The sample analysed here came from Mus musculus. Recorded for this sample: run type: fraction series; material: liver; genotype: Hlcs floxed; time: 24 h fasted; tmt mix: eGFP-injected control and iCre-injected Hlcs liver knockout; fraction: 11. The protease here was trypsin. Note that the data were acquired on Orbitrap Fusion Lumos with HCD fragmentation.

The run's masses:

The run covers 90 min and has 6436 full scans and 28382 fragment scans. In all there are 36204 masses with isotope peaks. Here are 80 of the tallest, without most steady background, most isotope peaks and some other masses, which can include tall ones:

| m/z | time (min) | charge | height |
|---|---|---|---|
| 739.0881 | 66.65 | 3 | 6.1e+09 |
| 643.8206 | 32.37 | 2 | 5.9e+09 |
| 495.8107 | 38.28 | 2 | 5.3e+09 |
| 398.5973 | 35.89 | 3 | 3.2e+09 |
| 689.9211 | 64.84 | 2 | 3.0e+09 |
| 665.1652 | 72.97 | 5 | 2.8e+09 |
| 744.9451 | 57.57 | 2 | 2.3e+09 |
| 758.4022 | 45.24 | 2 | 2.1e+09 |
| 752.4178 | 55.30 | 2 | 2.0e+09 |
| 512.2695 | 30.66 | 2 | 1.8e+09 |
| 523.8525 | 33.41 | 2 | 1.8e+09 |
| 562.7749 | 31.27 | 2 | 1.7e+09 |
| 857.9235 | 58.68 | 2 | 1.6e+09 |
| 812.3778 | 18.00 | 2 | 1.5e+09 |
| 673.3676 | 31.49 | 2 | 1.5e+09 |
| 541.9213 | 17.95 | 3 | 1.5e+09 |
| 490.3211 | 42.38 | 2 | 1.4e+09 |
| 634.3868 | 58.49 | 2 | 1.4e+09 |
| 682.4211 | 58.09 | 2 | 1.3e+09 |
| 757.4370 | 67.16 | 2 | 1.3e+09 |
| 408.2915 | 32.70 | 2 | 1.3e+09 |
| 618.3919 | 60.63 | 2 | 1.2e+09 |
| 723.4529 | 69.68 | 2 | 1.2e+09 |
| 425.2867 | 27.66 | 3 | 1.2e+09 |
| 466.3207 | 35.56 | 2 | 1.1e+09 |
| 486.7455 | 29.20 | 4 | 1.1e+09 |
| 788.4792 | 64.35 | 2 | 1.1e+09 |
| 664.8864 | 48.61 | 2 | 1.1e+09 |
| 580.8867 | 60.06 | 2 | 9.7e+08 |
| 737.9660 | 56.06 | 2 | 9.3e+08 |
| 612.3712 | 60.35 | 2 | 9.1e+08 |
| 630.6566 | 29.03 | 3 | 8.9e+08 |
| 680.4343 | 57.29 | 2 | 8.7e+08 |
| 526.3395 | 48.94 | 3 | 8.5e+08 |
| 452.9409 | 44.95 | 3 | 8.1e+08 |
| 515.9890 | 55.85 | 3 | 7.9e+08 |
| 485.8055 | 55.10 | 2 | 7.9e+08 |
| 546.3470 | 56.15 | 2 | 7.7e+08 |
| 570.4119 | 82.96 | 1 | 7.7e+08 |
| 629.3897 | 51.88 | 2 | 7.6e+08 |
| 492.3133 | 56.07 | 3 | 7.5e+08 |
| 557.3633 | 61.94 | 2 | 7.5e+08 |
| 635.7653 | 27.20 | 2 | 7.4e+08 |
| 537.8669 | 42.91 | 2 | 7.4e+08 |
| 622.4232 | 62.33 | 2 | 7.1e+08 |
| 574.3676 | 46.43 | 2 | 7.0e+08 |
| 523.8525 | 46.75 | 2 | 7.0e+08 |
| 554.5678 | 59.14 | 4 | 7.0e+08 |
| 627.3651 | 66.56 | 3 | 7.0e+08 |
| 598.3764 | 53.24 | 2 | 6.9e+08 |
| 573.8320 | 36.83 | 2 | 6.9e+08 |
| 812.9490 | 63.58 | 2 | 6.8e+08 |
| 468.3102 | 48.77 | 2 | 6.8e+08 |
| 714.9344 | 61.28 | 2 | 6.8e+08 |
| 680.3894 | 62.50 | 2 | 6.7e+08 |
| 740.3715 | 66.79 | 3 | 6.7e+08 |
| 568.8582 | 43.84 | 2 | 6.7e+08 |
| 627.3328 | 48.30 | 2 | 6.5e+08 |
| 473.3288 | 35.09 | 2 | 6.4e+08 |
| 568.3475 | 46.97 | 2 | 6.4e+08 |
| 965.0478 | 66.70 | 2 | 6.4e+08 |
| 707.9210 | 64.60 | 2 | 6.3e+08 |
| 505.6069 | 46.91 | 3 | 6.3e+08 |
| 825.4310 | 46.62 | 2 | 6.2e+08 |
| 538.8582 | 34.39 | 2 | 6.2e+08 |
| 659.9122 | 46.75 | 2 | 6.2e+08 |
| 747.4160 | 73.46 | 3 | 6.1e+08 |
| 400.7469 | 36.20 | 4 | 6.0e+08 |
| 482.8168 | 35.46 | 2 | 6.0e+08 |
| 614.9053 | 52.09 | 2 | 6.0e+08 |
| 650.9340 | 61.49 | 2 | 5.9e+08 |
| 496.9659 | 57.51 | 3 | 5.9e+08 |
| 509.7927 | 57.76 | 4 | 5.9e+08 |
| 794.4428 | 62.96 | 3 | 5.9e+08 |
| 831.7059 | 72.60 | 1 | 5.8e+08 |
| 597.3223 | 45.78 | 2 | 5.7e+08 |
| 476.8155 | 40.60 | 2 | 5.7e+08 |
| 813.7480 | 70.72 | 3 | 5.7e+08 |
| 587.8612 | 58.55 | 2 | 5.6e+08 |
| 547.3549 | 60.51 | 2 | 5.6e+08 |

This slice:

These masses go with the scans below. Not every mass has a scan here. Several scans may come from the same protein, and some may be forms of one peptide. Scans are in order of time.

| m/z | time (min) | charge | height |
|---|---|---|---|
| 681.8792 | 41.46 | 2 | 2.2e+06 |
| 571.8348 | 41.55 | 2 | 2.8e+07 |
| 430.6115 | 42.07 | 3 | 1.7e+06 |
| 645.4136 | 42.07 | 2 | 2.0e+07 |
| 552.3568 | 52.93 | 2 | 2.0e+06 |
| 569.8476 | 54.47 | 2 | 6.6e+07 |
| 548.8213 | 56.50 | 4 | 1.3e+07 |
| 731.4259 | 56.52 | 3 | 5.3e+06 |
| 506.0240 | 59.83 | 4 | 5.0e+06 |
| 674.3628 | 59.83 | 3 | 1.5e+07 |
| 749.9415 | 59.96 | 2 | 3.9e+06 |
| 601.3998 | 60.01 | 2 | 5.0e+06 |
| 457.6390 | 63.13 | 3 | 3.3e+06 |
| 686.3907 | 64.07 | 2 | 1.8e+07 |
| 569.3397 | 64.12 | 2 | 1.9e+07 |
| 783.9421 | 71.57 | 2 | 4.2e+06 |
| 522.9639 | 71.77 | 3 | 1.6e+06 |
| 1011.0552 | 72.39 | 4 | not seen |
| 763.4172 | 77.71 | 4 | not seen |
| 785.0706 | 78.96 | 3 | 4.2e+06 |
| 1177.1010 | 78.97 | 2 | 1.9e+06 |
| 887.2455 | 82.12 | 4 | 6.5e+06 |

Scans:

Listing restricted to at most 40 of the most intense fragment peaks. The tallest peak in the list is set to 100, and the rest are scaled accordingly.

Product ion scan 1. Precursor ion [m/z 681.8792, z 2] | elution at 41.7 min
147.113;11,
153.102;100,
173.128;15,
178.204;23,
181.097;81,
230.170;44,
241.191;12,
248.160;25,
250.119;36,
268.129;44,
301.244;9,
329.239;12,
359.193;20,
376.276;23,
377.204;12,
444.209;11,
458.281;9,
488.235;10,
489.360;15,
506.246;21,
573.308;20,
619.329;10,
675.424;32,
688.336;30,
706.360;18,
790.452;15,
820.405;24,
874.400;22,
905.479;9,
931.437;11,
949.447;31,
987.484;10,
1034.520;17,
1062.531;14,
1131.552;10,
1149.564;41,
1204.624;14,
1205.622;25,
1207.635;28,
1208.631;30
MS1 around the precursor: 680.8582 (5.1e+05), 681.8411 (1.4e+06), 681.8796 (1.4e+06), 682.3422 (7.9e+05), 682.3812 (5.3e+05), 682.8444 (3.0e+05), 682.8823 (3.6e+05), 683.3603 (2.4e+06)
Peak assignments: {"376.276": "y1", "489.360": "y2", "675.424": "y4", "790.452": "y5", "905.479": "y6", "1034.520": "y7", "329.239": "b1", "458.281": "b2", "573.308": "b3", "688.336": "b4", "874.400": "b6", "987.484": "b7", "301.244": "a1", "230.170": "intact tag"}
What it could be:
1. [TMT6plex]-VEN[Deamidated]DGELK[TMT6plex] (prob. 99%)
Source protein: Solute carrier organic anion transporter family member 1A1 (Slco1a1, Q9QXZ6) (or a close relative)

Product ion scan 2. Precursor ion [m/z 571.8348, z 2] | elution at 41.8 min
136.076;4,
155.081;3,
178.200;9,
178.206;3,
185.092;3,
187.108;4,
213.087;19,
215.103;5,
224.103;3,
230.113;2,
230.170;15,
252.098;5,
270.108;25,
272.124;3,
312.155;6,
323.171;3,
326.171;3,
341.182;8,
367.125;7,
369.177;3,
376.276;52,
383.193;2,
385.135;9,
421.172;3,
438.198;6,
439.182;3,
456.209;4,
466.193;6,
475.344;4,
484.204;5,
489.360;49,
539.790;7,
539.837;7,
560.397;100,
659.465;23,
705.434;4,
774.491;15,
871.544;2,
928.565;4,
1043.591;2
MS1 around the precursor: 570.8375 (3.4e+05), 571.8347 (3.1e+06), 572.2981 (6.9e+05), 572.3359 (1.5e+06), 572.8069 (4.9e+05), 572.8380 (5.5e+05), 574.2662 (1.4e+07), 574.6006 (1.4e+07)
Peak assignments: {"376.276": "y1", "489.360": "y2", "560.397": "y3", "659.465": "y4", "774.491": "y5", "871.544": "y6", "928.565": "y7", "1043.591": "y8", "215.103": "b2", "272.124": "b3", "369.177": "b4", "484.204": "b5", "466.193": "b5-H2O", "187.108": "a2", "341.182": "a4", "456.209": "a5", "155.081": "internal-GP", "185.092": "internal-PD-CO", "213.087": "internal-PD", "270.108": "internal-DGP", "312.155": "internal-PDV", "383.193": "internal-PDVA", "385.135": "internal-DGPD", "230.170": "intact tag"}
What it could be:
1. VDGPDVALK[TMT6plex] (prob. 99%)
Source protein: Protein transport protein Sec31A (Sec31a, Q3UPL0)

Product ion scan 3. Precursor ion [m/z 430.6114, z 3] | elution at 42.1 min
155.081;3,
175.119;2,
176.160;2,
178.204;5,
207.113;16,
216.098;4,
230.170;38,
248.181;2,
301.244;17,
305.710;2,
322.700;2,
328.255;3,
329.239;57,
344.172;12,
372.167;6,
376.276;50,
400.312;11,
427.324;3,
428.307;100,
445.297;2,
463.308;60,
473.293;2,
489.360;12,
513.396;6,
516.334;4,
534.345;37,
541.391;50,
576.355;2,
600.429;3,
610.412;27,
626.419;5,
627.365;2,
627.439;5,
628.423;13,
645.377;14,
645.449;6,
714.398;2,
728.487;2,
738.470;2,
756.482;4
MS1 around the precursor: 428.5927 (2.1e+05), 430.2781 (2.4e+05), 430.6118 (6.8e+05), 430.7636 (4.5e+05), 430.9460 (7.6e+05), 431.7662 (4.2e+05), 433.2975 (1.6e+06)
Peak assignments: {"376.276": "y1", "463.308": "y2", "534.345": "y3", "329.239": "b1", "428.307": "b2", "541.391": "b3", "628.423": "b4", "756.482": "b5", "445.297": "y2-H2O", "516.334": "y3-H2O", "645.377": "y4-NH3", "322.700": "y4-H2O++", "610.412": "b4-H2O", "738.470": "b5-H2O", "301.244": "a1", "400.312": "a2", "513.396": "a3", "600.429": "a4", "728.487": "a5", "216.098": "internal-SQ", "230.170": "intact tag"}
What it could be:
1. [TMT6plex]-VVLSQASK[TMT6plex] (prob. 99%)
Source protein: Protein transport protein Sec31A (Sec31a, Q3UPL0)

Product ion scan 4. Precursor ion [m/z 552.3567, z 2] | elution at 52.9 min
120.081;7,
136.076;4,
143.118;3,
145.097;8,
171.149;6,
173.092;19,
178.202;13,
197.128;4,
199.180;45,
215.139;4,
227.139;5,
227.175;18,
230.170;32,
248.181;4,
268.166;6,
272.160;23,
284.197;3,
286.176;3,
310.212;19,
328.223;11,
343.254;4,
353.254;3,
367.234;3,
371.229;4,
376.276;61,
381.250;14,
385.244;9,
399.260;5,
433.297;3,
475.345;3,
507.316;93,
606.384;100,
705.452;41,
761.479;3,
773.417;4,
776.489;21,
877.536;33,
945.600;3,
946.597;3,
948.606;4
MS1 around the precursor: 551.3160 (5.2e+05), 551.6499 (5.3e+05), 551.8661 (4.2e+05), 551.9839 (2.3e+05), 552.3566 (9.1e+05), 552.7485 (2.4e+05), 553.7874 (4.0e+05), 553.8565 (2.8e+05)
Peak assignments: {"376.276": "y1", "507.316": "y2", "606.384": "y3", "705.452": "y4", "776.489": "y5", "877.536": "y6", "227.175": "b2", "328.223": "b3", "399.260": "b4", "310.212": "b3-H2O", "381.250": "b4-H2O", "199.180": "a2", "145.097": "internal-TA-CO", "173.092": "internal-TA", "197.128": "internal-IT-H2O", "215.139": "internal-IT", "268.166": "internal-ITA-H2O", "272.160": "internal-TAV", "286.176": "internal-ITA", "371.229": "internal-TAVV", "385.244": "internal-ITAV", "230.170": "intact tag"}
What it could be:
1. LITAVVMK[TMT6plex] (prob. 99%)
Source protein: Protein transport protein Sec31A (Sec31a, Q3UPL0)

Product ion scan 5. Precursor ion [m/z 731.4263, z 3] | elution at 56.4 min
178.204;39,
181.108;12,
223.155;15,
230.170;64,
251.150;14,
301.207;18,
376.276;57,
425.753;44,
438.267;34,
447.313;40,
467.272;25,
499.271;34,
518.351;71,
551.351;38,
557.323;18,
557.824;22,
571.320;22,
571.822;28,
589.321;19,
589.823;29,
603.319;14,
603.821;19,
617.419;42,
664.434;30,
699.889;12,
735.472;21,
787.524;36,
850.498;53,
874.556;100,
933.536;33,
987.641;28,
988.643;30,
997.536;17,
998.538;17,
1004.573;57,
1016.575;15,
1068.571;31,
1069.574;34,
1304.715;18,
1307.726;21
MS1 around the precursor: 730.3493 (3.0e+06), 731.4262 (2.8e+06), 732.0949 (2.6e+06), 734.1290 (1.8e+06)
Peak assignments: {"376.276": "y1", "447.313": "y2", "518.351": "y3", "617.419": "y4", "787.524": "y6", "874.556": "y7", "987.641": "y8", "301.207": "b1", "438.267": "b2", "551.351": "b3", "664.434": "b4", "735.472": "b5", "850.498": "b6", "425.753": "b6++", "997.536": "b7", "499.271": "b7++", "1068.571": "b8", "603.319": "b9++", "933.536": "b7-CH4SO", "1004.573": "b8-CH4SO", "223.155": "internal-HL-CO", "251.150": "internal-HL", "230.170": "intact tag", "603.821": "b9++ iso1", "988.643": "y8 iso1", "998.538": "b7 iso1", "1069.574": "b8 iso1"}
What it could be:
1. [TMT6plex]-AHLLADM[Oxidation]AHISGLVAAK[TMT6plex] (prob. 99%)
Source protein: Serine hydroxymethyltransferase, mitochondrial (Shmt2, Q9CZN7)

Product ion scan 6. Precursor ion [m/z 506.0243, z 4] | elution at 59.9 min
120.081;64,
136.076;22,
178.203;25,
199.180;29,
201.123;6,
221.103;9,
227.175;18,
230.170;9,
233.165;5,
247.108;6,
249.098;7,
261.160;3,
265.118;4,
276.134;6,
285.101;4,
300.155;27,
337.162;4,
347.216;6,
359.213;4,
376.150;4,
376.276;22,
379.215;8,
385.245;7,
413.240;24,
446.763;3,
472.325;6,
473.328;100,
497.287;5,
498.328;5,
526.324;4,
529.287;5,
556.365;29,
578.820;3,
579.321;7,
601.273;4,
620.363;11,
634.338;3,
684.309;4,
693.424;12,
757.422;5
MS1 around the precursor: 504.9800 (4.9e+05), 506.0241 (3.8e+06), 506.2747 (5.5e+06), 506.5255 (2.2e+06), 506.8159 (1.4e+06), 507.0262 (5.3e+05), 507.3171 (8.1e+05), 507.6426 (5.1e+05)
Peak assignments: {"376.276": "y1", "473.328": "y2", "620.363": "y3", "757.422": "y4", "379.215": "y4++", "529.287": "y7++", "227.175": "b2", "413.240": "b4", "526.324": "b5", "556.365": "y3-CH4SO", "693.424": "y4-CH4SO", "347.216": "y4-CH4SO++", "497.287": "y7-CH4SO++", "199.180": "a2", "385.245": "a4", "498.328": "a5", "233.165": "internal-IF-CO", "247.108": "internal-YT-H2O", "261.160": "internal-IF", "265.118": "internal-YT", "276.134": "internal-FQ", "285.101": "internal-HM[Oxidation]", "300.155": "internal-IAD", "337.162": "internal-AQH", "120.081": "imm F", "136.076": "imm Y", "230.170": "intact tag"}
What it could be:
1. IIADIFQYTAQHM[Oxidation]PK[TMT6plex] (prob. 99%)
Source protein: Methylmalonyl-CoA mutase, mitochondrial (Mmut, P16332)

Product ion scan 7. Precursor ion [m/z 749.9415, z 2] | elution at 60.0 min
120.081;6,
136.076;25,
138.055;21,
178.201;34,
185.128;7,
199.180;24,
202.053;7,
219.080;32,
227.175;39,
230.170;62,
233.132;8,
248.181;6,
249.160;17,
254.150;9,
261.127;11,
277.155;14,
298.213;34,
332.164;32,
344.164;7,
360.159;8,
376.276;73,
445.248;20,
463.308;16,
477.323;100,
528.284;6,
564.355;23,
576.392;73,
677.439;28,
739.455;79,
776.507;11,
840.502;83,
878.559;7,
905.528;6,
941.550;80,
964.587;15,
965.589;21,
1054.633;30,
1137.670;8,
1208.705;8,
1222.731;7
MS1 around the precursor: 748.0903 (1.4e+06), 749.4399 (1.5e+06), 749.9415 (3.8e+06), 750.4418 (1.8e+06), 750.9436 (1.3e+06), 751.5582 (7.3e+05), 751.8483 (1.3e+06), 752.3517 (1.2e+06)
Peak assignments: {"376.276": "y1", "477.323": "y2", "576.392": "y3", "739.455": "y4", "840.502": "y5", "941.550": "y6", "1054.633": "y7", "227.175": "b2", "298.213": "b3", "445.248": "b4", "1137.670": "y8-CH4SO", "1208.705": "y9-CH4SO", "199.180": "a2", "185.128": "internal-LA", "219.080": "internal-AM[Oxidation]", "233.132": "internal-M[Oxidation]L-CO", "261.127": "internal-M[Oxidation]L", "332.164": "internal-LAM[Oxidation]", "136.076": "imm Y", "230.170": "intact tag"}
What it could be:
1. LLAM[Oxidation]LTTYVTK[TMT6plex] (prob. 99%)
Source protein: Protein C19orf12 homolog (Q8WUR0)

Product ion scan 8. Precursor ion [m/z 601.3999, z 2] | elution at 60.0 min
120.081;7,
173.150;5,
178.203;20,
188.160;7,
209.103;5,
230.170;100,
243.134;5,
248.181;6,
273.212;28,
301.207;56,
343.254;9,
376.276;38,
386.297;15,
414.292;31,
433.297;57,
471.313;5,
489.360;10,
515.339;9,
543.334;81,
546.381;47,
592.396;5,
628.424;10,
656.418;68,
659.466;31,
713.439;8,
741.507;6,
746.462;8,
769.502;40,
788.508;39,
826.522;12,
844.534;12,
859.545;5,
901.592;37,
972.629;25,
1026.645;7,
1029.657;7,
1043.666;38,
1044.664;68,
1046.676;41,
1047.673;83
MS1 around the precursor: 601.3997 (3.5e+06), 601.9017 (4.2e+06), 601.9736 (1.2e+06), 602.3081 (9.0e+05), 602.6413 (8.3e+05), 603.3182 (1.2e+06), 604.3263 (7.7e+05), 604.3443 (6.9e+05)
Peak assignments: {"376.276": "y1", "433.297": "y2", "546.381": "y3", "659.466": "y4", "788.508": "y5", "901.592": "y6", "301.207": "b1", "414.292": "b2", "543.334": "b3", "656.418": "b4", "769.502": "b5", "826.522": "b6", "273.212": "a1", "386.297": "a2", "515.339": "a3", "628.424": "a4", "741.507": "a5", "592.396": "precursor-H2O++", "243.134": "internal-IE", "230.170": "intact tag"}
What it could be:
1. [TMT6plex]-AIELLGK[TMT6plex] (prob. 90%)
Source protein: Interferon-induced protein with tetratricopeptide repeats 3 (Ifit3, Q64345) (or a close relative)

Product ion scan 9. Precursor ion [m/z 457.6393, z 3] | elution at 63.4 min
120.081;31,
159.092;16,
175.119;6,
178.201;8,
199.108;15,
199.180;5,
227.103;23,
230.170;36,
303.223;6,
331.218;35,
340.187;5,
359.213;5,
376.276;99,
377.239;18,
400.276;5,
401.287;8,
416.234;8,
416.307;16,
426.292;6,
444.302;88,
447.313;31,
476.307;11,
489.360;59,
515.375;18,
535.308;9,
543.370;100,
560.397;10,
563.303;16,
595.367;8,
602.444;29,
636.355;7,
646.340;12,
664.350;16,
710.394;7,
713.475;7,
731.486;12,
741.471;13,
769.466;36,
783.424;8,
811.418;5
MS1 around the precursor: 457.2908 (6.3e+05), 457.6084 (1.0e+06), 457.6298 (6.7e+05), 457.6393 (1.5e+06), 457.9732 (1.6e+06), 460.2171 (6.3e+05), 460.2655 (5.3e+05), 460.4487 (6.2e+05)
Peak assignments: {"376.276": "y1", "489.360": "y2", "602.444": "y3", "731.486": "y4", "331.218": "b1", "444.302": "b2", "543.370": "b3", "769.466": "b5", "713.475": "y4-H2O", "426.292": "b2-H2O", "303.223": "a1", "416.307": "a2", "515.375": "a3", "741.471": "a5", "199.108": "internal-PE-CO", "227.103": "internal-PE", "340.187": "internal-PEL", "230.170": "intact tag"}
What it could be:
1. [TMT6plex]-TLVPELIK[TMT6plex] (prob. 99%)
Source protein: Methylmalonyl-CoA mutase, mitochondrial (Mmut, P16332)

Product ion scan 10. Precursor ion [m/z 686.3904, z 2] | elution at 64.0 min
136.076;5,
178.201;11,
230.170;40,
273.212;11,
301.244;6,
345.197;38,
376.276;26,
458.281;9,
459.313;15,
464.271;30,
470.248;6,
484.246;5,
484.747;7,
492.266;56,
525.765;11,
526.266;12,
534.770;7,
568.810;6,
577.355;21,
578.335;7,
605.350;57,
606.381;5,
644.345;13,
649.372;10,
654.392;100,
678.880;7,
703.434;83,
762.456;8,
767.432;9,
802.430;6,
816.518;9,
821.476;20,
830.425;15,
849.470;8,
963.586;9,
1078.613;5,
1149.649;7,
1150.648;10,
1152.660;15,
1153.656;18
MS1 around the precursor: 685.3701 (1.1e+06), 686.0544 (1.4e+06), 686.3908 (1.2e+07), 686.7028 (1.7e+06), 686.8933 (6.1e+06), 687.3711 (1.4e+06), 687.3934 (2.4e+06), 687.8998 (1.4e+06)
Peak assignments: {"376.276": "y1", "767.432": "y4", "345.197": "b1", "492.266": "b2", "605.350": "b3", "849.470": "b5", "459.313": "y2-CH4SO", "606.381": "y3-CH4SO", "703.434": "y4-CH4SO", "816.518": "y5-CH4SO", "963.586": "y6-CH4SO", "464.271": "a2", "577.355": "a3", "821.476": "a5", "654.392": "precursor-CH4SO++", "230.170": "intact tag"}
What it could be:
1. [TMT6plex]-DFLPFM[Oxidation]K[TMT6plex] (prob. 99%)
Source protein: Solute carrier organic anion transporter family member 1A1 (Slco1a1, Q9QXZ6) (or a close relative)

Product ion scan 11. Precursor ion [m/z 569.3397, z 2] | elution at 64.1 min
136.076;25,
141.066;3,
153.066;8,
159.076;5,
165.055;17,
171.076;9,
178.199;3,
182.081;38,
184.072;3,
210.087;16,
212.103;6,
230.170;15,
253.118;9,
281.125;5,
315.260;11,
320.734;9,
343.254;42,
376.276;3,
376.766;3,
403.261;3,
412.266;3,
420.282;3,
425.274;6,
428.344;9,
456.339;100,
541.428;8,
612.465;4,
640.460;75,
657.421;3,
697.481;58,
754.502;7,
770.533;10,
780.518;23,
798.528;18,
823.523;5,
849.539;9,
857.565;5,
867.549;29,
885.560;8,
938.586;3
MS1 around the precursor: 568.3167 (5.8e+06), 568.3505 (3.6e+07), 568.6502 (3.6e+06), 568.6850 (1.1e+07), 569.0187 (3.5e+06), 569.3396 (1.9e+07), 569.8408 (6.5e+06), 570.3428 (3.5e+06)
Peak assignments: {"182.081": "y1", "253.118": "y2", "343.254": "b1", "456.339": "b2", "640.460": "b4", "697.481": "b5", "798.528": "b6", "885.560": "b7", "780.518": "b6-H2O", "867.549": "b7-H2O", "938.586": "b8-H2O", "315.260": "a1", "428.344": "a2", "541.428": "a3", "612.465": "a4", "770.533": "a6", "857.565": "a7", "141.066": "internal-GT-H2O", "159.076": "internal-GT", "136.076": "imm Y", "230.170": "intact tag"}
What it could be:
1. [TMT6plex]-LIIAGTSAY (prob. 99%)
Source protein: Serine hydroxymethyltransferase, mitochondrial (Shmt2, Q9CZN7)

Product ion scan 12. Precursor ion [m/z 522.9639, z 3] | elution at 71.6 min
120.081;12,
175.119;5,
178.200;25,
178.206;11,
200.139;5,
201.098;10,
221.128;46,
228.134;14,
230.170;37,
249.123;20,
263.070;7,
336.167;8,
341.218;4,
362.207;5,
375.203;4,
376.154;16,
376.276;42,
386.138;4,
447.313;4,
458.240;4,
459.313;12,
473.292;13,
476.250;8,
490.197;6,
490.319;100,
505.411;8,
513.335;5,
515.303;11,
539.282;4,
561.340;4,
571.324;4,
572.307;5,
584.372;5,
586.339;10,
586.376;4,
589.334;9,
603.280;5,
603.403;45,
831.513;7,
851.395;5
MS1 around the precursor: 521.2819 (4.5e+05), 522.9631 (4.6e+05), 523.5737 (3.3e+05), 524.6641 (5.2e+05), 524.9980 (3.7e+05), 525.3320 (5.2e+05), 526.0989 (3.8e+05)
Peak assignments: {"376.276": "y1", "490.319": "y2", "603.403": "y3", "831.513": "y5", "249.123": "b2", "362.207": "b3", "476.250": "b4", "589.334": "b5", "851.395": "b7", "473.292": "y2-NH3", "586.376": "y3-NH3", "458.240": "b4-H2O", "571.324": "b5-H2O", "572.307": "b5-NH3", "221.128": "a2", "561.340": "a5", "200.139": "internal-LN-CO", "228.134": "internal-LN", "263.070": "internal-M[Oxidation]D", "341.218": "internal-LNL", "375.203": "internal-FLN", "376.154": "internal-LM[Oxidation]D", "490.197": "internal-NLM[Oxidation]D", "120.081": "imm F", "230.170": "intact tag"}
What it could be:
1. TFLNLM[Oxidation]DLLNK[TMT6plex] (prob. 99%)
Source protein: Cytochrome P450 2C44 (Cyp2c23, E9Q5K4)

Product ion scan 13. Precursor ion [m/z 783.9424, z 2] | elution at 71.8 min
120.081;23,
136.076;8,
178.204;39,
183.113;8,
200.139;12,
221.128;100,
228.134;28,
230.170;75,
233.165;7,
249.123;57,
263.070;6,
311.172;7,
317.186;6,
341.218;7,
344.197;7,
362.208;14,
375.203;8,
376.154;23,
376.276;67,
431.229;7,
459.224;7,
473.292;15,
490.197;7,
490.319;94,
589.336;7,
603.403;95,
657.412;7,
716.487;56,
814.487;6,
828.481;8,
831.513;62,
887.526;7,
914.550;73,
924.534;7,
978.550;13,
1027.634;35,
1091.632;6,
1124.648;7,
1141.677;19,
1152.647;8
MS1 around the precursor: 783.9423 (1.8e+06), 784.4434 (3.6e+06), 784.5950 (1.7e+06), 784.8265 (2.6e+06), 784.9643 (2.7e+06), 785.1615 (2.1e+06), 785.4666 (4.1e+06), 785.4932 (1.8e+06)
Same neutral mass as scan 12, at another charge and at about the same time. The peaks in common include scan 12's b2, b3, b5, y1, y2, y3 and y5.
Peak assignments: {"376.276": "y1", "490.319": "y2", "603.403": "y3", "716.487": "y4", "831.513": "y5", "978.550": "y6", "1091.632": "y7", "249.123": "b2", "362.208": "b3", "589.336": "b5", "473.292": "y2-NH3", "814.487": "y5-NH3", "914.550": "y6-CH4SO", "1027.634": "y7-CH4SO", "1141.677": "y8-CH4SO", "344.197": "b3-H2O", "459.224": "b4-NH3", "221.128": "a2", "200.139": "internal-LN-CO", "228.134": "internal-LN", "263.070": "internal-M[Oxidation]D", "341.218": "internal-LNL", "375.203": "internal-FLN", "376.154": "internal-LM[Oxidation]D", "490.197": "internal-NLM[Oxidation]D", "120.081": "imm F", "230.170": "intact tag"}
What it could be:
1. TFLNLM[Oxidation]DLLNK[TMT6plex] (prob. 99%)
Source protein: Cytochrome P450 2C44 (Cyp2c23, E9Q5K4)

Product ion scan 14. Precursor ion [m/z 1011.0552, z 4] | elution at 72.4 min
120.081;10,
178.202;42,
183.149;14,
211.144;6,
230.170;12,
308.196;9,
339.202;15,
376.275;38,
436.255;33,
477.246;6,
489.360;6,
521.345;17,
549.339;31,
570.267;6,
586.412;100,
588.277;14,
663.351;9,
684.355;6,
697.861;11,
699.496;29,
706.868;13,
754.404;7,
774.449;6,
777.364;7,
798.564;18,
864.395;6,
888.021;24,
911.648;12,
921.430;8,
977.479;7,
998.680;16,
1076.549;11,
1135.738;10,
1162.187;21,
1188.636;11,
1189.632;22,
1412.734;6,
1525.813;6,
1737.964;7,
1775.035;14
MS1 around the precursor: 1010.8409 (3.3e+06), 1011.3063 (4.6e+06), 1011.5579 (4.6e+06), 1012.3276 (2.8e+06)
Peak assignments: {"376.275": "y1", "489.360": "y2", "586.412": "y3", "699.496": "y4", "798.564": "y5", "911.648": "y6", "998.680": "y7", "1135.738": "y8", "1775.035": "y14", "888.021": "y14++", "1162.187": "y19++", "921.430": "b9", "183.149": "internal-PL-CO", "211.144": "internal-PL", "308.196": "internal-PLP", "339.202": "internal-QPL", "436.255": "internal-QPLP", "549.339": "internal-PPLQI", "588.277": "internal-PFGTGQ", "120.081": "imm F", "230.170": "intact tag"}
What it could be:
1. LSSSFGNLDPFGTGQPLPPLQIPQQSAQHSIVLPLK[TMT6plex] (prob. 90%)
Source protein: Protein transport protein Sec31A (Sec31a, Q3UPL0)

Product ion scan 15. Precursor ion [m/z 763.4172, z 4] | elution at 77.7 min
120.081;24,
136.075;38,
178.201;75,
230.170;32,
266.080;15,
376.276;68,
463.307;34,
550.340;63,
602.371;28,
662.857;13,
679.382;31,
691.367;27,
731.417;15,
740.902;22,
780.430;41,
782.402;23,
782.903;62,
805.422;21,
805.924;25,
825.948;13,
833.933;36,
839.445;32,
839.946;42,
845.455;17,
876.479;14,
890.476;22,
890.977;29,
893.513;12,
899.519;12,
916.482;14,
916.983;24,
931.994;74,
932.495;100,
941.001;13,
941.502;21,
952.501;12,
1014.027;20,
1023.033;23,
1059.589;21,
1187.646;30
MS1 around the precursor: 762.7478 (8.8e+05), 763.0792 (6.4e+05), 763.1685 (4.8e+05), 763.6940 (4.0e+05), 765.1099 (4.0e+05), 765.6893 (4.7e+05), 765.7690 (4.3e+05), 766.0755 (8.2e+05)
Peak assignments: {"376.276": "y1", "463.307": "y2", "550.340": "y3", "679.382": "y4", "780.430": "y5", "893.513": "y6", "845.455": "b6", "1059.589": "b8", "1187.646": "b9", "662.857": "b10++", "691.367": "b11++", "740.902": "b12++", "805.422": "b13++", "833.933": "b14++", "890.476": "b15++", "941.001": "b16++", "876.479": "y6-NH3", "1014.027": "b17-NH3++", "136.075": "imm Y", "230.170": "intact tag", "805.924": "b13++ iso1", "890.977": "b15++ iso1", "941.502": "b16++ iso1"}
What it could be:
1. [TMT6plex]-LNVSSDTIQHGVEGLTYLLTESSK[TMT6plex] with an M+1 precursor (prob. 99%)
Source protein: COMM domain-containing protein 2 (Commd2, Q8BXC6)

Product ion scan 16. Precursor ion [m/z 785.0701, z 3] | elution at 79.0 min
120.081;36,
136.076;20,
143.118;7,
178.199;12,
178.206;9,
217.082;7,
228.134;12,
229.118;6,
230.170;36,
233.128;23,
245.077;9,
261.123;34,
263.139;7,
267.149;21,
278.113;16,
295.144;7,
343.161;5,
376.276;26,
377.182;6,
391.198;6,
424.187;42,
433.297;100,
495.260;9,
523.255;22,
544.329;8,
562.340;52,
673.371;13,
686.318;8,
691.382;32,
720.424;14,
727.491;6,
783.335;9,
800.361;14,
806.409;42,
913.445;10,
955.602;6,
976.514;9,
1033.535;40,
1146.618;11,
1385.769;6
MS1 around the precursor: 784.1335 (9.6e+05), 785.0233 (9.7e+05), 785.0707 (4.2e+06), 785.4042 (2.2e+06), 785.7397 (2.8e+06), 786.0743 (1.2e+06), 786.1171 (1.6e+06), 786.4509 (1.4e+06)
Peak assignments: {"376.276": "y1", "433.297": "y2", "562.340": "y3", "691.382": "y4", "806.409": "y5", "976.514": "y7", "1033.535": "y8", "1146.618": "y9", "295.144": "b2", "544.329": "y3-H2O", "673.371": "y4-H2O", "267.149": "a2", "217.082": "internal-DE-CO", "228.134": "internal-NI", "229.118": "internal-LD", "233.128": "internal-PY-CO", "245.077": "internal-DE", "261.123": "internal-PY", "263.139": "internal-YV", "278.113": "internal-YN", "343.161": "internal-GGLD", "377.182": "internal-VYN", "391.198": "internal-YNI", "424.187": "internal-PYY", "523.255": "internal-PYYV", "686.318": "internal-PYYVY", "800.361": "internal-PYYVYN", "120.081": "imm F", "136.076": "imm Y", "230.170": "intact tag"}
What it could be:
1. FFPYYVYNIIGGLDEEGK[TMT6plex] (prob. 99%)
Source protein: Proteasome subunit beta type-1 (Psmb1, O09061)

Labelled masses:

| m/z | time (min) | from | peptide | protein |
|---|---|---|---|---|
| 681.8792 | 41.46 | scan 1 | [TMT6plex]-VEN[Deamidated]DGELK[TMT6plex] | Slco1a1 (or a close relative) |
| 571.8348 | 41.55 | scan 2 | VDGPDVALK[TMT6plex] | Sec31a |
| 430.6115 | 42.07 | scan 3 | [TMT6plex]-VVLSQASK[TMT6plex] | Sec31a |
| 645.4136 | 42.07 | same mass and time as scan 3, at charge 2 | [TMT6plex]-VVLSQASK[TMT6plex] | Sec31a |
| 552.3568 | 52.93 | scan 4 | LITAVVMK[TMT6plex] | Sec31a |
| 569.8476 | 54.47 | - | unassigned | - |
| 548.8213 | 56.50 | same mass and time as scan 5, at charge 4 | [TMT6plex]-AHLLADM[Oxidation]AHISGLVAAK[TMT6plex] | Shmt2 |
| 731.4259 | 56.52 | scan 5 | [TMT6plex]-AHLLADM[Oxidation]AHISGLVAAK[TMT6plex] | Shmt2 |
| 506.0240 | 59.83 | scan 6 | IIADIFQYTAQHM[Oxidation]PK[TMT6plex] | Mmut |
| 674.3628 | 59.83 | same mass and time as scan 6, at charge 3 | IIADIFQYTAQHM[Oxidation]PK[TMT6plex] | Mmut |
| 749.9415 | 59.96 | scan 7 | LLAM[Oxidation]LTTYVTK[TMT6plex] | Protein C19orf12 homolog (Q8WUR0) |
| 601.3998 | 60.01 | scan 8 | [TMT6plex]-AIELLGK[TMT6plex] | Ifit3 (or a close relative) |
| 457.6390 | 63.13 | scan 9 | [TMT6plex]-TLVPELIK[TMT6plex] | Mmut |
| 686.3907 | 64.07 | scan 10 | [TMT6plex]-DFLPFM[Oxidation]K[TMT6plex] | Slco1a1 (or a close relative) |
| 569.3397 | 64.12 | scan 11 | [TMT6plex]-LIIAGTSAY | Shmt2 |
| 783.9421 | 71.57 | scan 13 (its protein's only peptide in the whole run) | TFLNLM[Oxidation]DLLNK[TMT6plex] | Cyp2c23 (rests on one peptide) |
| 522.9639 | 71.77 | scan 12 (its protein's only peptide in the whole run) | TFLNLM[Oxidation]DLLNK[TMT6plex] | Cyp2c23 (rests on one peptide) |
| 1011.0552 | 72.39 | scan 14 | LSSSFGNLDPFGTGQPLPPLQIPQQSAQHSIVLPLK[TMT6plex] | Sec31a |
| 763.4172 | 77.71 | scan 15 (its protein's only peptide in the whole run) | [TMT6plex]-LNVSSDTIQHGVEGLTYLLTESSK[TMT6plex] with an M+1 precursor | Commd2 (rests on one peptide) |
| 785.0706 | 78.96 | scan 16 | FFPYYVYNIIGGLDEEGK[TMT6plex] | Psmb1 |
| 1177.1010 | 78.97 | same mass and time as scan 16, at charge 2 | FFPYYVYNIIGGLDEEGK[TMT6plex] | Psmb1 |
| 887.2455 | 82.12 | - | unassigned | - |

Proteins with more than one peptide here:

- Scans 1 and 10: 2 peptides of Solute carrier organic anion transporter family member 1A1 (Slco1a1, Q9QXZ6). These scans cover residues 304-310 and 660-667 of its 670 residues. Each could also come from a close relative.
- Scans 2, 3, 4 and 14: 4 peptides of Protein transport protein Sec31A (Sec31a, Q3UPL0). These scans cover residues 349-384, 510-518, 627-634 and 1220-1227 of its 1230 residues.
- Scans 5 and 11: 2 peptides of Serine hydroxymethyltransferase, mitochondrial (Shmt2, Q9CZN7). These scans cover residues 220-228 and 246-262 of its 504 residues.
- Scans 6 and 9: 2 peptides of Methylmalonyl-CoA mutase, mitochondrial (Mmut, P16332). These scans cover residues 239-253 and 678-685 of its 748 residues.